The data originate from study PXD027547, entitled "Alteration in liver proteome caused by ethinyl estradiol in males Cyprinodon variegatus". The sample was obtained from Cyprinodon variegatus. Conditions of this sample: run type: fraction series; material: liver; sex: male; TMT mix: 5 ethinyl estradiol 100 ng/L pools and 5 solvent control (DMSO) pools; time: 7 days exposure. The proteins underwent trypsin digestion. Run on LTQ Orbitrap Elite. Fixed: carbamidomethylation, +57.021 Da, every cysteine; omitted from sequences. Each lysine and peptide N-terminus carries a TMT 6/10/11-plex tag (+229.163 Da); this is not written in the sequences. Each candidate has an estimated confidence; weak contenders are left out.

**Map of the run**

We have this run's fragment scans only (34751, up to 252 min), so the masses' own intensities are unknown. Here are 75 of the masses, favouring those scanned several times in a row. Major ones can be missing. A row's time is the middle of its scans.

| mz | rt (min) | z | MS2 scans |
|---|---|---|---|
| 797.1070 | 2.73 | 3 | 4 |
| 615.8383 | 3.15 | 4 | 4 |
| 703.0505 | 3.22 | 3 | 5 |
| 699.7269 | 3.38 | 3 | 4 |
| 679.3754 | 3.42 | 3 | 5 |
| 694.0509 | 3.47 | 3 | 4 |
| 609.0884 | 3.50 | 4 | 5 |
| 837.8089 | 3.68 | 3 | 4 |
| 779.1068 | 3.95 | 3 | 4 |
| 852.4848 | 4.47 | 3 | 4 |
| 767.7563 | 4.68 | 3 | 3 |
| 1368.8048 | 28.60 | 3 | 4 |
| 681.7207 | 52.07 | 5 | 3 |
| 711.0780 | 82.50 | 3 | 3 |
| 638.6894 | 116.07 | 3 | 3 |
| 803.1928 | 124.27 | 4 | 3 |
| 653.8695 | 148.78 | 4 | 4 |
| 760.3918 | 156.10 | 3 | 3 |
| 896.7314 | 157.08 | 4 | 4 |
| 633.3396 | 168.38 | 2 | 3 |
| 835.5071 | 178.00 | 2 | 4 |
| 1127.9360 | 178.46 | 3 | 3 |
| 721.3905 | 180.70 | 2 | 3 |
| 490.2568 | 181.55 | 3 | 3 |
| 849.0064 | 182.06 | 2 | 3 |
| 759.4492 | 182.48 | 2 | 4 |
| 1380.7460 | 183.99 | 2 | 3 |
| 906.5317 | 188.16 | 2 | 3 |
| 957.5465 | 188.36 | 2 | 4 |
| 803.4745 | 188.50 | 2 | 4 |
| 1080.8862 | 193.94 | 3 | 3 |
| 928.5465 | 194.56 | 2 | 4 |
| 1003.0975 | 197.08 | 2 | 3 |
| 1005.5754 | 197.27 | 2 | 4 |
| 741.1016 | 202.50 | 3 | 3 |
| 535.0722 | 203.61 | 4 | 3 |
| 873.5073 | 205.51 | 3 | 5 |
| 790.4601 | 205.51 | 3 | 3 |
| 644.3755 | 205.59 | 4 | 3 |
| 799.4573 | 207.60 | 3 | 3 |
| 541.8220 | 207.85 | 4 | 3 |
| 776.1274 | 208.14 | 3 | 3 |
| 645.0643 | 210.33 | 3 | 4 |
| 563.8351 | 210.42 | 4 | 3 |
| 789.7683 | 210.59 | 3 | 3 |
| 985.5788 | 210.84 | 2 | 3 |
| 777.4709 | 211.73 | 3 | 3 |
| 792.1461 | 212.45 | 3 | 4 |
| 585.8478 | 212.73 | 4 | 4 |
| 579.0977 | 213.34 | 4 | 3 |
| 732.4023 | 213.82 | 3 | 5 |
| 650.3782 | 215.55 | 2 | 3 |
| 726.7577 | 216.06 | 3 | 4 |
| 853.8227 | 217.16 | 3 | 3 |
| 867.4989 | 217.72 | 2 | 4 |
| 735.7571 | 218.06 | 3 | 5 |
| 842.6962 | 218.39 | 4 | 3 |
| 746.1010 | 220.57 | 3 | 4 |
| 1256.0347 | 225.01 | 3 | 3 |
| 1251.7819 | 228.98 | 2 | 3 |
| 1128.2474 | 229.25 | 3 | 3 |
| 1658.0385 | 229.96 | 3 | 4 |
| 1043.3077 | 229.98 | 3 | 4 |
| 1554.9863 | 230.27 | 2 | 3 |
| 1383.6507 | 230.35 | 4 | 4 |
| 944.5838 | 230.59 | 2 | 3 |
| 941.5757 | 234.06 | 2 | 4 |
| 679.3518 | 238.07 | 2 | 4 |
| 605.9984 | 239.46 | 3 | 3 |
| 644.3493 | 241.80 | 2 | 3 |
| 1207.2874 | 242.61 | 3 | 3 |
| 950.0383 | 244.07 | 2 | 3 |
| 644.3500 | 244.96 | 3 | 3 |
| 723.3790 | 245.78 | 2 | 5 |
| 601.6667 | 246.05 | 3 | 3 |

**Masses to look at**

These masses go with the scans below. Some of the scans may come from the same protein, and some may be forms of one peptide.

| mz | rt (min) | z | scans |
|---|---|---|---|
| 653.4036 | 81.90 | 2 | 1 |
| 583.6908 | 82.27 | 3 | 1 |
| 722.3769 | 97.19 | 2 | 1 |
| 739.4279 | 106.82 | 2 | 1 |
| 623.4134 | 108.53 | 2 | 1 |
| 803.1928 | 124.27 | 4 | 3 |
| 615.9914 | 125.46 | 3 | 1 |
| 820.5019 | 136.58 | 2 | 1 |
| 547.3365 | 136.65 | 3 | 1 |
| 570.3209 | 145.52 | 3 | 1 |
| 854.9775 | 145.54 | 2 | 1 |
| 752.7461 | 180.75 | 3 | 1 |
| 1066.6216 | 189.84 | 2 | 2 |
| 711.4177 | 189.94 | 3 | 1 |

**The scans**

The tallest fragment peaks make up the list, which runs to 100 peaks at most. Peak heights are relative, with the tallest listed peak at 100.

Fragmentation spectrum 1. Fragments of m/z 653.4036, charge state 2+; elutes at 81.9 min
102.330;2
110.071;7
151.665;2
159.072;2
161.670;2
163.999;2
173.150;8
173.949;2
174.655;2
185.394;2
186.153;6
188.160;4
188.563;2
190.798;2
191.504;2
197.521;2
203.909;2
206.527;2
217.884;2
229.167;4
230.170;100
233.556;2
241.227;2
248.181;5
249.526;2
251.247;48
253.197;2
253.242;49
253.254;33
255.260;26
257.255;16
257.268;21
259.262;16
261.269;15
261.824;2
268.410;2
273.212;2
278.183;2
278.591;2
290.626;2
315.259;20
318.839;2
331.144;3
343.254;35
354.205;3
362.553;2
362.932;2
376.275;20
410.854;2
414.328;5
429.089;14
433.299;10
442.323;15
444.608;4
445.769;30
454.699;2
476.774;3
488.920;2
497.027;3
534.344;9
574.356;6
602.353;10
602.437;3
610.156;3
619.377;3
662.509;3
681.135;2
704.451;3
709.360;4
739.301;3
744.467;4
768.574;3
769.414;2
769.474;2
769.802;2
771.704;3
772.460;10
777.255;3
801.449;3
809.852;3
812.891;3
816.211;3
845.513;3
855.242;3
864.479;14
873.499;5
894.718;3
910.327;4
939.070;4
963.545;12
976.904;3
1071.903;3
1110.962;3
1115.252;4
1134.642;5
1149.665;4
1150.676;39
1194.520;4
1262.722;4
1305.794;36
Interpretation: LVCLNTK [speculative, 25%] or something else [fair, 75%]
Interpreted peaks: whole tag = 230.170, a1 = 315.259, b1 = 343.254, y1 = 376.275, a2 = 414.328, b2 = 442.323, a3 = 574.356, b3 = 602.353, y4 = 704.451, y5 = 864.479, y6 = 963.545, parent = 1305.794

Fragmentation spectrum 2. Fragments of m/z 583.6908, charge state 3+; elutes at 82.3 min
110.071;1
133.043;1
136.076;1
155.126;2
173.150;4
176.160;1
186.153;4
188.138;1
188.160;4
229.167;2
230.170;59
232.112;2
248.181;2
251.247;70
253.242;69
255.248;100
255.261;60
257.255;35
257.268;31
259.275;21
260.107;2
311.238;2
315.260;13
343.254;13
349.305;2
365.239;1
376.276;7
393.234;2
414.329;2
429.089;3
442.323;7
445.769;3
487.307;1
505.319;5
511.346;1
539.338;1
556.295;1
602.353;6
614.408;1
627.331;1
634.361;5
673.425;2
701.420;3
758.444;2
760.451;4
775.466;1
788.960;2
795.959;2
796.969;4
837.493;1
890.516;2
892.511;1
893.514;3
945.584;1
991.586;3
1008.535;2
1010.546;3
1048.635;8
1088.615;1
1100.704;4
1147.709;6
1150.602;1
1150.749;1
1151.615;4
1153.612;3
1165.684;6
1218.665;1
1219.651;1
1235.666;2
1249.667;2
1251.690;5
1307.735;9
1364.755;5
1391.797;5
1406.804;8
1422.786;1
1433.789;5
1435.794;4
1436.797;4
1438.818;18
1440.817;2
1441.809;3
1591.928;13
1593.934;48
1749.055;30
Interpretation: LVCVGKEEK [good, 90%]
Interpreted peaks: imm C(cam) = 133.043, whole tag = 230.170, a1 = 315.260, b1 = 343.254, y1 = 376.276, a2 = 414.329, b2 = 442.323, y2-H2O = 487.307, y2 = 505.319, b3 = 602.353, y3 = 634.361, a4 = 673.425, b4 = 701.420, b5 = 758.444, y5 = 1048.635, y6 = 1147.709, y7 = 1307.735, y8 = 1406.804, parent = 1749.055

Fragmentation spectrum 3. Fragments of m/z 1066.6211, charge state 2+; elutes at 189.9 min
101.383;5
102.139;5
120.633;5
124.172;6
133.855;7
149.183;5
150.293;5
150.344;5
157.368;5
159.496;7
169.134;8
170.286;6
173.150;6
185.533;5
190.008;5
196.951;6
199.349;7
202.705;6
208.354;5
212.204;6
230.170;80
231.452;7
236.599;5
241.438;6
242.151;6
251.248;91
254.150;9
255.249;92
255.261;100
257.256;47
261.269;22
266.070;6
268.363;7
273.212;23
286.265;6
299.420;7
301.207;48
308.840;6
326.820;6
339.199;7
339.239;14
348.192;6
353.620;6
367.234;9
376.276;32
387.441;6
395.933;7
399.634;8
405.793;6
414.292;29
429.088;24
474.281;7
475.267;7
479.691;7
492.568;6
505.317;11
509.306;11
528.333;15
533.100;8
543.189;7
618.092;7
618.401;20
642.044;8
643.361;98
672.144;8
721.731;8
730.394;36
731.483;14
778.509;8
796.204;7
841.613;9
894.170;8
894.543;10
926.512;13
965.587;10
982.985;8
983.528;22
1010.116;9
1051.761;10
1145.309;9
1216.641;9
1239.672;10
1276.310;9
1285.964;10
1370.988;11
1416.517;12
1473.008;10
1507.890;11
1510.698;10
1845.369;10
Interpretation: ALNDSPVGLAAYILEK [firm, 99%]
Interpreted peaks: whole tag = 230.170, int. GLA = 242.151, int. PVG = 254.150, a1 = 273.212, b1 = 301.207, int. AYI = 348.192, int. PVGL = 367.234, y1 = 376.276, b2 = 414.292, y2 = 505.317, int. PVGLAA = 509.306, b3 = 528.333, y3 = 618.401, b4 = 643.361, b5 = 730.394, y4 = 731.483, y5 = 894.543, b7 = 926.512, y6 = 965.587, b8 = 983.528

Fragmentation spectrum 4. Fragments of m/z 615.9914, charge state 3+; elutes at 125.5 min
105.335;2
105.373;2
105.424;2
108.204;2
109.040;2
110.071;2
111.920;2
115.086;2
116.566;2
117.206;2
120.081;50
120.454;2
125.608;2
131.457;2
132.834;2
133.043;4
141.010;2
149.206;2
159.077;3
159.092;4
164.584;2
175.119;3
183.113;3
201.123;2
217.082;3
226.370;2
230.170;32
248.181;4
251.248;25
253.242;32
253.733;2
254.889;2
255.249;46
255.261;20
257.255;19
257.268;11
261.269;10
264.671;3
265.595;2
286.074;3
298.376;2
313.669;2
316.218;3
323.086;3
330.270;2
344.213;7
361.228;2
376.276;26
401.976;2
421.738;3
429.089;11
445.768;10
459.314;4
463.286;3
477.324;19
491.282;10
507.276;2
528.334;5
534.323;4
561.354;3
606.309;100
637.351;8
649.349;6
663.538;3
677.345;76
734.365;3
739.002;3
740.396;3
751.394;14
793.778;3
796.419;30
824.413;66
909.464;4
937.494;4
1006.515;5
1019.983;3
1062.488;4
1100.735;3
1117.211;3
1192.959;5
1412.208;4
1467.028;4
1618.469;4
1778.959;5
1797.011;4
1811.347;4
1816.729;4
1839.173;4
Interpretation: NFDAFISANCTK [firm, 99%]
Interpreted peaks: imm F = 120.081, imm C(cam) = 133.043, int. SA = 159.077, int. IS-H2O = 183.113, int. IS = 201.123, whole tag = 230.170, a1 = 316.218, b1 = 344.213, y1 = 376.276, y2-H2O = 459.314, a2 = 463.286, y2 = 477.324, b2 = 491.282, b3 = 606.309, y3 = 637.351, a4 = 649.349, b4 = 677.345, y4-NH3 = 734.365, y4 = 751.394, a5 = 796.419, b5 = 824.413, y6 = 909.464, b6 = 937.494, b7-H2O = 1006.515

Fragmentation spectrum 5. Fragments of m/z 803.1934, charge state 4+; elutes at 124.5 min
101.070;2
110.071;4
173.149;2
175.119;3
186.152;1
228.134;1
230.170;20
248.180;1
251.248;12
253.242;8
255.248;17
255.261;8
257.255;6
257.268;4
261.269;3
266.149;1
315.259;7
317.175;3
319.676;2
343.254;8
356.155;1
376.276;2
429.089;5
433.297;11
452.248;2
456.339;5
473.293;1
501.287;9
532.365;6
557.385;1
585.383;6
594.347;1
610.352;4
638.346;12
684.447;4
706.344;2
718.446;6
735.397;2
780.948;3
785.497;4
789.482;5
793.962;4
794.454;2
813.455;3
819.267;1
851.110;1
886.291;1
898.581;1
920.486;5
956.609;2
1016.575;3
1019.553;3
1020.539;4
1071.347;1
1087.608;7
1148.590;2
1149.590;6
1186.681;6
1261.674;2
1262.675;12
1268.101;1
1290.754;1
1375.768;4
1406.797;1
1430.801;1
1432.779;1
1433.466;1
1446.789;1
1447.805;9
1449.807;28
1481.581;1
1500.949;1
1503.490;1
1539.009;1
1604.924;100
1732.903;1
Interpretation: AAEHPPALAVLSHTPDGATQNIAWVGK [good, 90%]
Interpreted peaks: imm Q = 101.070, imm H = 110.071, whole tag = 230.170, b4²⁺ = 319.676, y1 = 376.276, y2 = 433.297, b7²⁺ = 452.248, a3 = 473.293, b3 = 501.287, y3 = 532.365, a4 = 610.352, b4 = 638.346, y4 = 718.446, b5 = 735.397, y5 = 789.482, b8 = 1016.575, b9 = 1087.608, b10 = 1186.681

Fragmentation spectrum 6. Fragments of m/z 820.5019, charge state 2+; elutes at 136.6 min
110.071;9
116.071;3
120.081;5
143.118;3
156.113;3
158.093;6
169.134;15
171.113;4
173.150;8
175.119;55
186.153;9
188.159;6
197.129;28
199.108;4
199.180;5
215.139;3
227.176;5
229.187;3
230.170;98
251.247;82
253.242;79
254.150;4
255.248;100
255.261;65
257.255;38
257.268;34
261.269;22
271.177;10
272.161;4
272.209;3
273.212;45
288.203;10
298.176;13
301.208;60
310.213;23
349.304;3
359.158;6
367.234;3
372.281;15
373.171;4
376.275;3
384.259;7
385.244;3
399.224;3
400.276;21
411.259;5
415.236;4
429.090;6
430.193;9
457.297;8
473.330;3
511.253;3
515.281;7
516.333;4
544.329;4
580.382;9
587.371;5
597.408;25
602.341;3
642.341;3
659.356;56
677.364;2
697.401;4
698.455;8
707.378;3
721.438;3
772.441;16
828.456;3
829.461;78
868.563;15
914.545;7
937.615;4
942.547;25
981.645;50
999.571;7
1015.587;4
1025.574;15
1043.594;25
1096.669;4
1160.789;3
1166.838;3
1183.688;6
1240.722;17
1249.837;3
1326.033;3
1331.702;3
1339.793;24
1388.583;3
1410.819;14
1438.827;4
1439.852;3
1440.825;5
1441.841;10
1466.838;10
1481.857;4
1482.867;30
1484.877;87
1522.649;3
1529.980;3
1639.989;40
Interpretation: AVGSDLGITPVIIR [firm, 99%]
Interpreted peaks: y1-NH3 = 158.093, y1 = 175.119, whole tag = 230.170, int. GIT-H2O = 254.150, y2-NH3 = 271.177, int. GIT = 272.161, a1 = 273.212, y2 = 288.203, int. TPV = 298.176, b1 = 301.208, int. PVI = 310.213, int. VGSD = 359.158, a2 = 372.281, int. GSDL = 373.171, y3-NH3 = 384.259, int. LGIT = 385.244, int. DLGI = 399.224, b2 = 400.276, int. ITPV = 411.259, b3 = 457.297, a4 = 516.333, b4 = 544.329, y5-NH3 = 580.382, y5 = 597.408, b5 = 659.356, y6 = 698.455, b6 = 772.441, b7 = 829.461, y8 = 868.563, a8 = 914.545, b8 = 942.547, y9 = 981.645, b9-H2O = 1025.574, b9 = 1043.594, y10 = 1096.669, y12 = 1240.722, y13 = 1339.793, parent = 1639.989

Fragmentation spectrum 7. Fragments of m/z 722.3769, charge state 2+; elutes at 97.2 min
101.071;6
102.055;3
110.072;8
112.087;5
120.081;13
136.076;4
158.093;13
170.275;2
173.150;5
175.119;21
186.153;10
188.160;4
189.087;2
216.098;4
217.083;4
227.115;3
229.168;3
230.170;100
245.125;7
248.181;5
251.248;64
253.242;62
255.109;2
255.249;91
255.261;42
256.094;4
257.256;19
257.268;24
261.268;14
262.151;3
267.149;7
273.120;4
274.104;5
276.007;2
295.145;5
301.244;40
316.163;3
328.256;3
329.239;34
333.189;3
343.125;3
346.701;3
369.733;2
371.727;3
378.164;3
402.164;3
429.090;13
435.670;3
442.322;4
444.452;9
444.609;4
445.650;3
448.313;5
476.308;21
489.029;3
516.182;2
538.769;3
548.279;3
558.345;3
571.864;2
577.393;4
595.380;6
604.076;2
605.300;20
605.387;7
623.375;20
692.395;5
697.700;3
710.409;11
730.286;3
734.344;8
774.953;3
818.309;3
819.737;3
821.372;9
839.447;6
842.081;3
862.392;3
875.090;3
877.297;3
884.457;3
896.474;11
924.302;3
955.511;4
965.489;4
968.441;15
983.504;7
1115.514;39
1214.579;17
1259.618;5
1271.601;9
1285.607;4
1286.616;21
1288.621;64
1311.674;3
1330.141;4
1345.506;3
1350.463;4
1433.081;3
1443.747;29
Interpretation: VFFSEGSQASR [firm, 99%]
Interpreted peaks: imm Q = 101.071, imm E = 102.055, imm R-NH3 = 112.087, imm F = 120.081, y1-NH3 = 158.093, y1 = 175.119, whole tag = 230.170, y2-NH3 = 245.125, int. GSQ-H2O = 255.109, int. SEG-H2O = 256.094, y2 = 262.151, int. GSQ = 273.120, int. SEG = 274.104, a1 = 301.244, y3-NH3 = 316.163, b1 = 329.239, y3 = 333.189, int. EGSQ = 402.164, a2 = 448.313, b2 = 476.308, y5 = 548.279, a3 = 595.380, y6 = 605.300, b3 = 623.375, b4-H2O = 692.395, b4 = 710.409, y7 = 734.344, y8 = 821.372, b5 = 839.447, b6 = 896.474, a7 = 955.511, b7-H2O = 965.489, y9 = 968.441, b7 = 983.504, y10 = 1115.514, parent = 1443.747

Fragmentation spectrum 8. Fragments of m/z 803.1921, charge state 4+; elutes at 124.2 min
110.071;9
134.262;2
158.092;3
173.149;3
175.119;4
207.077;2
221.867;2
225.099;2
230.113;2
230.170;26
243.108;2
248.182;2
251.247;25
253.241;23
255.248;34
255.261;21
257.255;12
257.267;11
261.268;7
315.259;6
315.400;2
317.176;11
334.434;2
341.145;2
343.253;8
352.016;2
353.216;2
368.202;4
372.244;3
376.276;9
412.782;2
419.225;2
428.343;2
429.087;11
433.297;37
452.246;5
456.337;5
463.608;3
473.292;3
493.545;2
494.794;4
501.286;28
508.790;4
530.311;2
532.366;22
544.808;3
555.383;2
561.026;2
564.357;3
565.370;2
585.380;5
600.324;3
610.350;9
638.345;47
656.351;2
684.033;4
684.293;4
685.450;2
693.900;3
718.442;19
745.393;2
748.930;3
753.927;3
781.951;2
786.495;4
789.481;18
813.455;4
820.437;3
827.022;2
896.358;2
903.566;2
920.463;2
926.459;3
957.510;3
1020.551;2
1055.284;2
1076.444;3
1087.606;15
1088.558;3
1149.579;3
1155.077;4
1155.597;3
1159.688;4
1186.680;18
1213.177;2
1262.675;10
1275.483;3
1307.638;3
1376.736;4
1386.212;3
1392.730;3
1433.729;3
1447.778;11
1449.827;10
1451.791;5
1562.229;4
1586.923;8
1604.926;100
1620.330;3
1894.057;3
Same precursor as scan 5 and at about the same time. Shared peaks include scan 5's b7²⁺, b9, b10, y1, y2, y3, y4 and y5.
Interpretation: AAEHPPALAVLSHTPDGATQNIAWVGK [firm, 99%]
Interpreted peaks: imm H = 110.071, int. GAT = 230.113, whole tag = 230.170, int. PDGA = 341.145, int. PALA = 353.216, b5²⁺ = 368.202, b2 = 372.244, y1 = 376.276, y2 = 433.297, b7²⁺ = 452.246, a3 = 473.292, b3 = 501.286, b8²⁺ = 508.790, y3 = 532.366, int. PALAVL = 565.370, a4 = 610.350, b4 = 638.345, b12²⁺ = 693.900, y4 = 718.442, y5 = 789.481, b9 = 1087.606, b10 = 1186.680

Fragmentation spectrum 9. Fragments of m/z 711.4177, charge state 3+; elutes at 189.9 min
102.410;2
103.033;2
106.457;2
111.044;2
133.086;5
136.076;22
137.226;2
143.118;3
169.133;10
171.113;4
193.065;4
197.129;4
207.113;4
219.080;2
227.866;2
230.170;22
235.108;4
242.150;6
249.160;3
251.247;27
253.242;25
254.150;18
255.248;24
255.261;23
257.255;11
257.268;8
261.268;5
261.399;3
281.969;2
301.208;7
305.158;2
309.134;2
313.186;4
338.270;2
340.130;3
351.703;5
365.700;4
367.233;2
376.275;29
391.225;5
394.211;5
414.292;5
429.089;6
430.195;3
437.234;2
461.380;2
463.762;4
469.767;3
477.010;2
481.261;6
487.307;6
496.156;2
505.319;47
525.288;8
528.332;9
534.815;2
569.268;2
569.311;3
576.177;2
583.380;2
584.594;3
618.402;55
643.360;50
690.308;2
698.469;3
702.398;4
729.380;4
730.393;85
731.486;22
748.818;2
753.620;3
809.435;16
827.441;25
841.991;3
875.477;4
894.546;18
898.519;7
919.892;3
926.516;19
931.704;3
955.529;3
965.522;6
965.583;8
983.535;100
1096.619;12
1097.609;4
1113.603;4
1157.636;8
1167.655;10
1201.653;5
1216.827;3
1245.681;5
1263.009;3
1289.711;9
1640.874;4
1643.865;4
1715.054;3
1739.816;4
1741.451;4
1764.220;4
Same neutral mass as scan 3, in a different charge state and at about the same time. The peaks in common include scan 3's b7, b8, y1, y2, y3, y4, y5 and y6.
Interpretation: ALNDSPVGLAAYILEK [firm, 99%]
Interpreted peaks: imm Y = 136.076, int. GL-CO = 143.118, int. PV-CO = 169.133, int. GL = 171.113, int. PV = 197.129, int. AY-CO = 207.113, whole tag = 230.170, int. AY = 235.108, int. GLA = 242.150, int. PVG = 254.150, b1 = 301.208, int. GLAA = 313.186, int. PVGL = 367.233, y1 = 376.275, b2 = 414.292, int. LNDS = 430.195, y2-H2O = 487.307, y2 = 505.319, b3 = 528.332, y3 = 618.402, b4 = 643.360, a5 = 702.398, b5 = 730.393, y4 = 731.486, b6-H2O = 809.435, b6 = 827.441, y5 = 894.546, a7 = 898.519, b7 = 926.516, b8-H2O = 965.522, y6 = 965.583, b8 = 983.535, b9 = 1096.619, b10 = 1167.655

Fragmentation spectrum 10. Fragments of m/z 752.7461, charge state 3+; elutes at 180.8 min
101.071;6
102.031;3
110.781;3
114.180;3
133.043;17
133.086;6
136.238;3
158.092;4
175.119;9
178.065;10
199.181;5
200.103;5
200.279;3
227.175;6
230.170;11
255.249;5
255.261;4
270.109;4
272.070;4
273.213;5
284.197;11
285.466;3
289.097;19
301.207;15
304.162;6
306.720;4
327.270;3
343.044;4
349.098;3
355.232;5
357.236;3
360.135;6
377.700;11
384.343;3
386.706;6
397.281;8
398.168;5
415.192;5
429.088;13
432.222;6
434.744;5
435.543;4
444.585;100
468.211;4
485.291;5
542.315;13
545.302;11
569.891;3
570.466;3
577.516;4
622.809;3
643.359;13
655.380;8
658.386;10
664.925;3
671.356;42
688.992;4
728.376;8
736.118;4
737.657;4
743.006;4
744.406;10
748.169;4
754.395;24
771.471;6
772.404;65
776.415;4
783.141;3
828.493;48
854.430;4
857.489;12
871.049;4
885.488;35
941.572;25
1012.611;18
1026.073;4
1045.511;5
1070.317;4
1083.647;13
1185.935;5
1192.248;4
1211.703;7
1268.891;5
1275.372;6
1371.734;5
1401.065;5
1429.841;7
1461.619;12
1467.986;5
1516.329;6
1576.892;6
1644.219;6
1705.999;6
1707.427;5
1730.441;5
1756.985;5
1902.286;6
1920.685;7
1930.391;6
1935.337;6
Interpretation: APSGETICQAALGLLLQER [firm, 99%]
Interpreted peaks: imm Q = 101.071, imm C(cam) = 133.043, y1-NH3 = 158.092, y1 = 175.119, int. LL-CO = 199.181, int. QA = 200.103, int. LL = 227.175, whole tag = 230.170, a1 = 273.213, int. LGL = 284.197, int. CQ = 289.097, b1 = 301.207, y2 = 304.162, int. LLQ = 355.232, int. CQA = 360.135, int. LGLL = 397.281, y3-NH3 = 415.192, y3 = 432.222, b3 = 485.291, b4 = 542.315, y4 = 545.302, a5 = 643.359, y5 = 658.386, b5 = 671.356, a6 = 744.406, b6-H2O = 754.395, y6 = 771.471, b6 = 772.404, y7 = 828.493, a7 = 857.489, b7 = 885.488, y8 = 941.572, y9 = 1012.611, b8 = 1045.511, y10 = 1083.647, y11 = 1211.703, y12 = 1371.734

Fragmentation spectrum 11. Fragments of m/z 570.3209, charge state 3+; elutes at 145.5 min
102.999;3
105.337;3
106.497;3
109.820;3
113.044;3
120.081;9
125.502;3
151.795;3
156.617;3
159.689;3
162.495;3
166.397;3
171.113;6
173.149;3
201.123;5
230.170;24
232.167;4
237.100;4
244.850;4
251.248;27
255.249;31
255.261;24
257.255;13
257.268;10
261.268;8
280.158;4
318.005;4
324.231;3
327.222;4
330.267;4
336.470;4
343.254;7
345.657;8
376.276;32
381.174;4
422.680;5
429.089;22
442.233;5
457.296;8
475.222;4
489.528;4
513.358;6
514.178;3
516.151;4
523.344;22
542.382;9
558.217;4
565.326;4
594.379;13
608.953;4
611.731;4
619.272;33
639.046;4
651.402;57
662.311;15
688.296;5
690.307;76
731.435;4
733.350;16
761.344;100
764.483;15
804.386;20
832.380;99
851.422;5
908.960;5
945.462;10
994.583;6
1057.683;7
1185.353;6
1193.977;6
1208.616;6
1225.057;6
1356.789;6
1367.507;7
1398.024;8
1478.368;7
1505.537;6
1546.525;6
Interpretation: DCGGAAAILGAFK [firm, 99%]
Interpreted peaks: imm F = 120.081, int. LG = 171.113, whole tag = 230.170, y1 = 376.276, y2 = 523.344, y3 = 594.379, b4 = 619.272, y4 = 651.402, a5 = 662.311, b5 = 690.307, a6 = 733.350, b6 = 761.344, y5 = 764.483, a7 = 804.386, b7 = 832.380, b8 = 945.462

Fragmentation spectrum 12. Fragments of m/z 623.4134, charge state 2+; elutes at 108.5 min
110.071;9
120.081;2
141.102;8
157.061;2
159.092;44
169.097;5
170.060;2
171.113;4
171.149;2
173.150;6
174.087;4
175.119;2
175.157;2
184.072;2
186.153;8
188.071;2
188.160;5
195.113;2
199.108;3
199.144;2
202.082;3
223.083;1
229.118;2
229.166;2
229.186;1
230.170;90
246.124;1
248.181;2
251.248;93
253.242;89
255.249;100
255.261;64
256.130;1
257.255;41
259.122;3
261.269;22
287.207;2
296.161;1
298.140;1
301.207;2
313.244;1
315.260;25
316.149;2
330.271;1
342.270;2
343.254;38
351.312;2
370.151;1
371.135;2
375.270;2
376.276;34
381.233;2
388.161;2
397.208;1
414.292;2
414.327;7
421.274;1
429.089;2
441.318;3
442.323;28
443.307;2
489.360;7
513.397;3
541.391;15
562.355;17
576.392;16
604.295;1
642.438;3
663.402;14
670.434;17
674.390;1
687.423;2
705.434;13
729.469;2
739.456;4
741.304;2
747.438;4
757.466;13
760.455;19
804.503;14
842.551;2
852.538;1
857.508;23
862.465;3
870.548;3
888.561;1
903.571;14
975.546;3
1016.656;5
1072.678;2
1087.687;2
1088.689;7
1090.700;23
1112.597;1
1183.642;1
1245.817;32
Interpretation: LVVESIK [firm, 99%]
Interpreted peaks: whole tag = 230.170, int. VES-H2O = 298.140, a1 = 315.260, int. VES = 316.149, b1 = 343.254, y1 = 376.276, a2 = 414.327, b2 = 442.323, y2 = 489.360, a3 = 513.397, b3 = 541.391, y3 = 576.392, a4 = 642.438, b4 = 670.434, y4-H2O = 687.423, y4 = 705.434, a5 = 729.469, b5-H2O = 739.456, b5 = 757.466, y5 = 804.503, a6 = 842.551, b6-H2O = 852.538, b6 = 870.548, y6 = 903.571, parent = 1245.817

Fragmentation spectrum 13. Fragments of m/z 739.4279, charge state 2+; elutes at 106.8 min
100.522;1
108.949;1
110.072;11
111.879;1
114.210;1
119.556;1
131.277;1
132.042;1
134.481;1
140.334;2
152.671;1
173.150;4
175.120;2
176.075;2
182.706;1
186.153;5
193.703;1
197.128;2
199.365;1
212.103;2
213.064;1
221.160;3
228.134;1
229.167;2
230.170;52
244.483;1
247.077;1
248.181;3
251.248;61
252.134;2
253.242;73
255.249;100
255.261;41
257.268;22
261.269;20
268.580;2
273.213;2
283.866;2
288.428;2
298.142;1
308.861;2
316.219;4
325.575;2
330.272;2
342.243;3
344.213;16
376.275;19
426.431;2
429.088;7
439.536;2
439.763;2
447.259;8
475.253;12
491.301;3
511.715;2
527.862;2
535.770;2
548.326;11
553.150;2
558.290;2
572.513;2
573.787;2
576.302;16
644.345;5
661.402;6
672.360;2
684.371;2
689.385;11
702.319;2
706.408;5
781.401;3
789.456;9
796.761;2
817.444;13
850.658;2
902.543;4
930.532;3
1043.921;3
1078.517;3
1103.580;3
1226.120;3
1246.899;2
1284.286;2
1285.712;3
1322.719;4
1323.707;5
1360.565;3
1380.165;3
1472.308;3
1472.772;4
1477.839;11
Interpretation: NMTLQLGDK [firm, 99%]
Interpreted peaks: whole tag = 230.170, a1 = 316.219, b1 = 344.213, y1 = 376.275, a2 = 447.259, b2 = 475.253, y2 = 491.301, y3 = 548.326, b3-H2O = 558.290, b3 = 576.302, y4 = 661.402, b4-NH3 = 672.360, b4 = 689.385, y5 = 789.456, b5 = 817.444, y6 = 902.543, b6 = 930.532, parent = 1477.839

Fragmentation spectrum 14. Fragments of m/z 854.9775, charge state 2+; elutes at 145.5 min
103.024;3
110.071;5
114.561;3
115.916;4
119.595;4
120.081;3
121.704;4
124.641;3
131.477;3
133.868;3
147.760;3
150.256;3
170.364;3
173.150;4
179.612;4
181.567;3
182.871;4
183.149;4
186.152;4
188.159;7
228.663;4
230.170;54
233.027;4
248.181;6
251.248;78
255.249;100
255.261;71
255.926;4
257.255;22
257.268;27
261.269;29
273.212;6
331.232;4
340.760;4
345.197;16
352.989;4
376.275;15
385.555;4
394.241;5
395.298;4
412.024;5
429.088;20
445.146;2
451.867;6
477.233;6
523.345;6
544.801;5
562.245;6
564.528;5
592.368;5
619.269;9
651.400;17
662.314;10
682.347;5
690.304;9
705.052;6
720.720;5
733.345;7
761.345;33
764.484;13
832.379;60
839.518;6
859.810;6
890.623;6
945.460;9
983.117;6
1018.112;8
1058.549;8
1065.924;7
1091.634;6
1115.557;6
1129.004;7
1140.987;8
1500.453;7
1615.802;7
The same neutral mass as scan 11, in a different charge state and at about the same time. The peaks in common include scan 11's b5, b6, b7, b8, y1, y2, y4 and y5.
Interpretation: DCGGAAAILGAFK [firm, 99%]
Interpreted peaks: imm F = 120.081, whole tag = 230.170, b1 = 345.197, y1 = 376.275, a2 = 477.233, y2 = 523.345, b3 = 562.245, b4 = 619.269, y4 = 651.400, a5 = 662.314, b5 = 690.304, a6 = 733.345, b6 = 761.345, y5 = 764.484, b7 = 832.379, b8 = 945.460, b9 = 1058.549, b10 = 1115.557

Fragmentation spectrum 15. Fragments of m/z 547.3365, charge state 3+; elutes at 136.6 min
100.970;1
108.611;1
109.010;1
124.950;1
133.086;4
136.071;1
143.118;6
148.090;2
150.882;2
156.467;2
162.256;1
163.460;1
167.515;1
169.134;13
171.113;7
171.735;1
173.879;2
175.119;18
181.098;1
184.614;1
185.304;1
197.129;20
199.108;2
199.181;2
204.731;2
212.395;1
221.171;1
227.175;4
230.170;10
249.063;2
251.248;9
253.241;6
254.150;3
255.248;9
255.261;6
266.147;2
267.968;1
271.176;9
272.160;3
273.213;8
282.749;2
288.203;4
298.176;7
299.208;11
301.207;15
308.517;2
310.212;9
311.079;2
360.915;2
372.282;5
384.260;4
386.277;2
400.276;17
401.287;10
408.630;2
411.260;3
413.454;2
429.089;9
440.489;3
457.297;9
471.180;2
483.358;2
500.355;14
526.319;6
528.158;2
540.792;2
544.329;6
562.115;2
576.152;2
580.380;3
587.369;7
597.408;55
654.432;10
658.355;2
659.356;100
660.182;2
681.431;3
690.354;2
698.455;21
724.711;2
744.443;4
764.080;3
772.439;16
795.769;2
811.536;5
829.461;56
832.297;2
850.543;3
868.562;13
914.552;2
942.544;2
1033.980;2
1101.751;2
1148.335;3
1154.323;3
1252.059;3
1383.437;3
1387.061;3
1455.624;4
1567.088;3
Same neutral mass as scan 6, in a different charge state and at about the same time. Recurring here: scan 6's b6, b7, b8, y1, y2, y5, y6 and y8.
Interpretation: AVGSDLGITPVIIR [firm, 99%]
Interpreted peaks: int. LG-CO = 143.118, int. PV-CO = 169.134, int. LG = 171.113, y1 = 175.119, int. TP-H2O = 181.098, int. PV = 197.129, int. TP = 199.108, int. II-CO = 199.181, int. II = 227.175, whole tag = 230.170, int. GIT-H2O = 254.150, y2-NH3 = 271.176, int. GIT = 272.160, a1 = 273.213, y2 = 288.203, int. TPV = 298.176, y5²⁺ = 299.208, b1 = 301.207, int. PVI = 310.212, a2 = 372.282, y3-NH3 = 384.260, b2 = 400.276, y3 = 401.287, int. ITPV = 411.260, b3 = 457.297, y4 = 500.355, b4-H2O = 526.319, b4 = 544.329, y5-NH3 = 580.380, y5 = 597.408, b5 = 659.356, y6-NH3 = 681.431, y6 = 698.455, a6 = 744.443, b6 = 772.439, y7 = 811.536, b7 = 829.461, y8-H2O = 850.543, y8 = 868.562, a8 = 914.552, b8 = 942.544

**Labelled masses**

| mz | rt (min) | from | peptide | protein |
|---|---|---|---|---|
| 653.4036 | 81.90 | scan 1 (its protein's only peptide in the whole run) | LVCLNTK (only a guess) | Prostaglandin G/H synthase 1 (A0A3Q2DHK3), if the peptide is right (rests on one peptide) |
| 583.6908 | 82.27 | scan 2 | LVCVGKEEK | Glutathione reductase (A0A3Q2DLQ3) |
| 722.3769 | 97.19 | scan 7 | VFFSEGSQASR | Methylcrotonoyl-CoA carboxylase subunit alpha, mitochondrial (A0A3Q2GJS0) |
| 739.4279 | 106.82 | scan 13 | NMTLQLGDK | Methylcrotonoyl-CoA carboxylase subunit alpha, mitochondrial (A0A3Q2GJS0) |
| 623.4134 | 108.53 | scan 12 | LVVESIK | Epoxide hydrolase (A0A3Q2G855) |
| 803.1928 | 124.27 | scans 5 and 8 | AAEHPPALAVLSHTPDGATQNIAWVGK | Aminopeptidase like 1 (A0A3Q2DV42) |
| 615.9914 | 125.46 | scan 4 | NFDAFISANCTK | Glutathione reductase (A0A3Q2DLQ3) |
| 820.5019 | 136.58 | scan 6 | AVGSDLGITPVIIR | Aminopeptidase like 1 (A0A3Q2DV42) |
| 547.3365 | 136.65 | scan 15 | AVGSDLGITPVIIR | Aminopeptidase like 1 (A0A3Q2DV42) |
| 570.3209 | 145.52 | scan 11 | DCGGAAAILGAFK | Aminopeptidase like 1 (A0A3Q2DV42) |
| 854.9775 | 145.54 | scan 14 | DCGGAAAILGAFK | Aminopeptidase like 1 (A0A3Q2DV42) |
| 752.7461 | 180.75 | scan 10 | APSGETICQAALGLLLQER | Methylcrotonoyl-CoA carboxylase subunit alpha, mitochondrial (A0A3Q2GJS0) |
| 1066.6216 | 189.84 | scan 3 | ALNDSPVGLAAYILEK | Epoxide hydrolase (A0A3Q2G855) |
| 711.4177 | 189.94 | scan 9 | ALNDSPVGLAAYILEK | Epoxide hydrolase (A0A3Q2G855) |

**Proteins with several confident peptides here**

- Scans 2 and 4: 2 peptides of Glutathione reductase (A0A3Q2DLQ3). These scans cover residues 235-246 and 432-440 of its 489 residues.
- Scans 3, 9 and 12: 2 peptides of Epoxide hydrolase (A0A3Q2G855). These scans cover residues 288-294 and 312-327 of its 459 residues.
- Scans 5, 6, 8, 11, 14 and 15: 3 peptides of Aminopeptidase like 1 (A0A3Q2DV42). These scans cover residues 201-214, 232-258 and 281-293 of its 432 residues.
- Scans 7, 10 and 13: 3 peptides of Methylcrotonoyl-CoA carboxylase subunit alpha, mitochondrial (A0A3Q2GJS0). These scans cover residues 491-509, 541-549 and 686-696 of its 711 residues.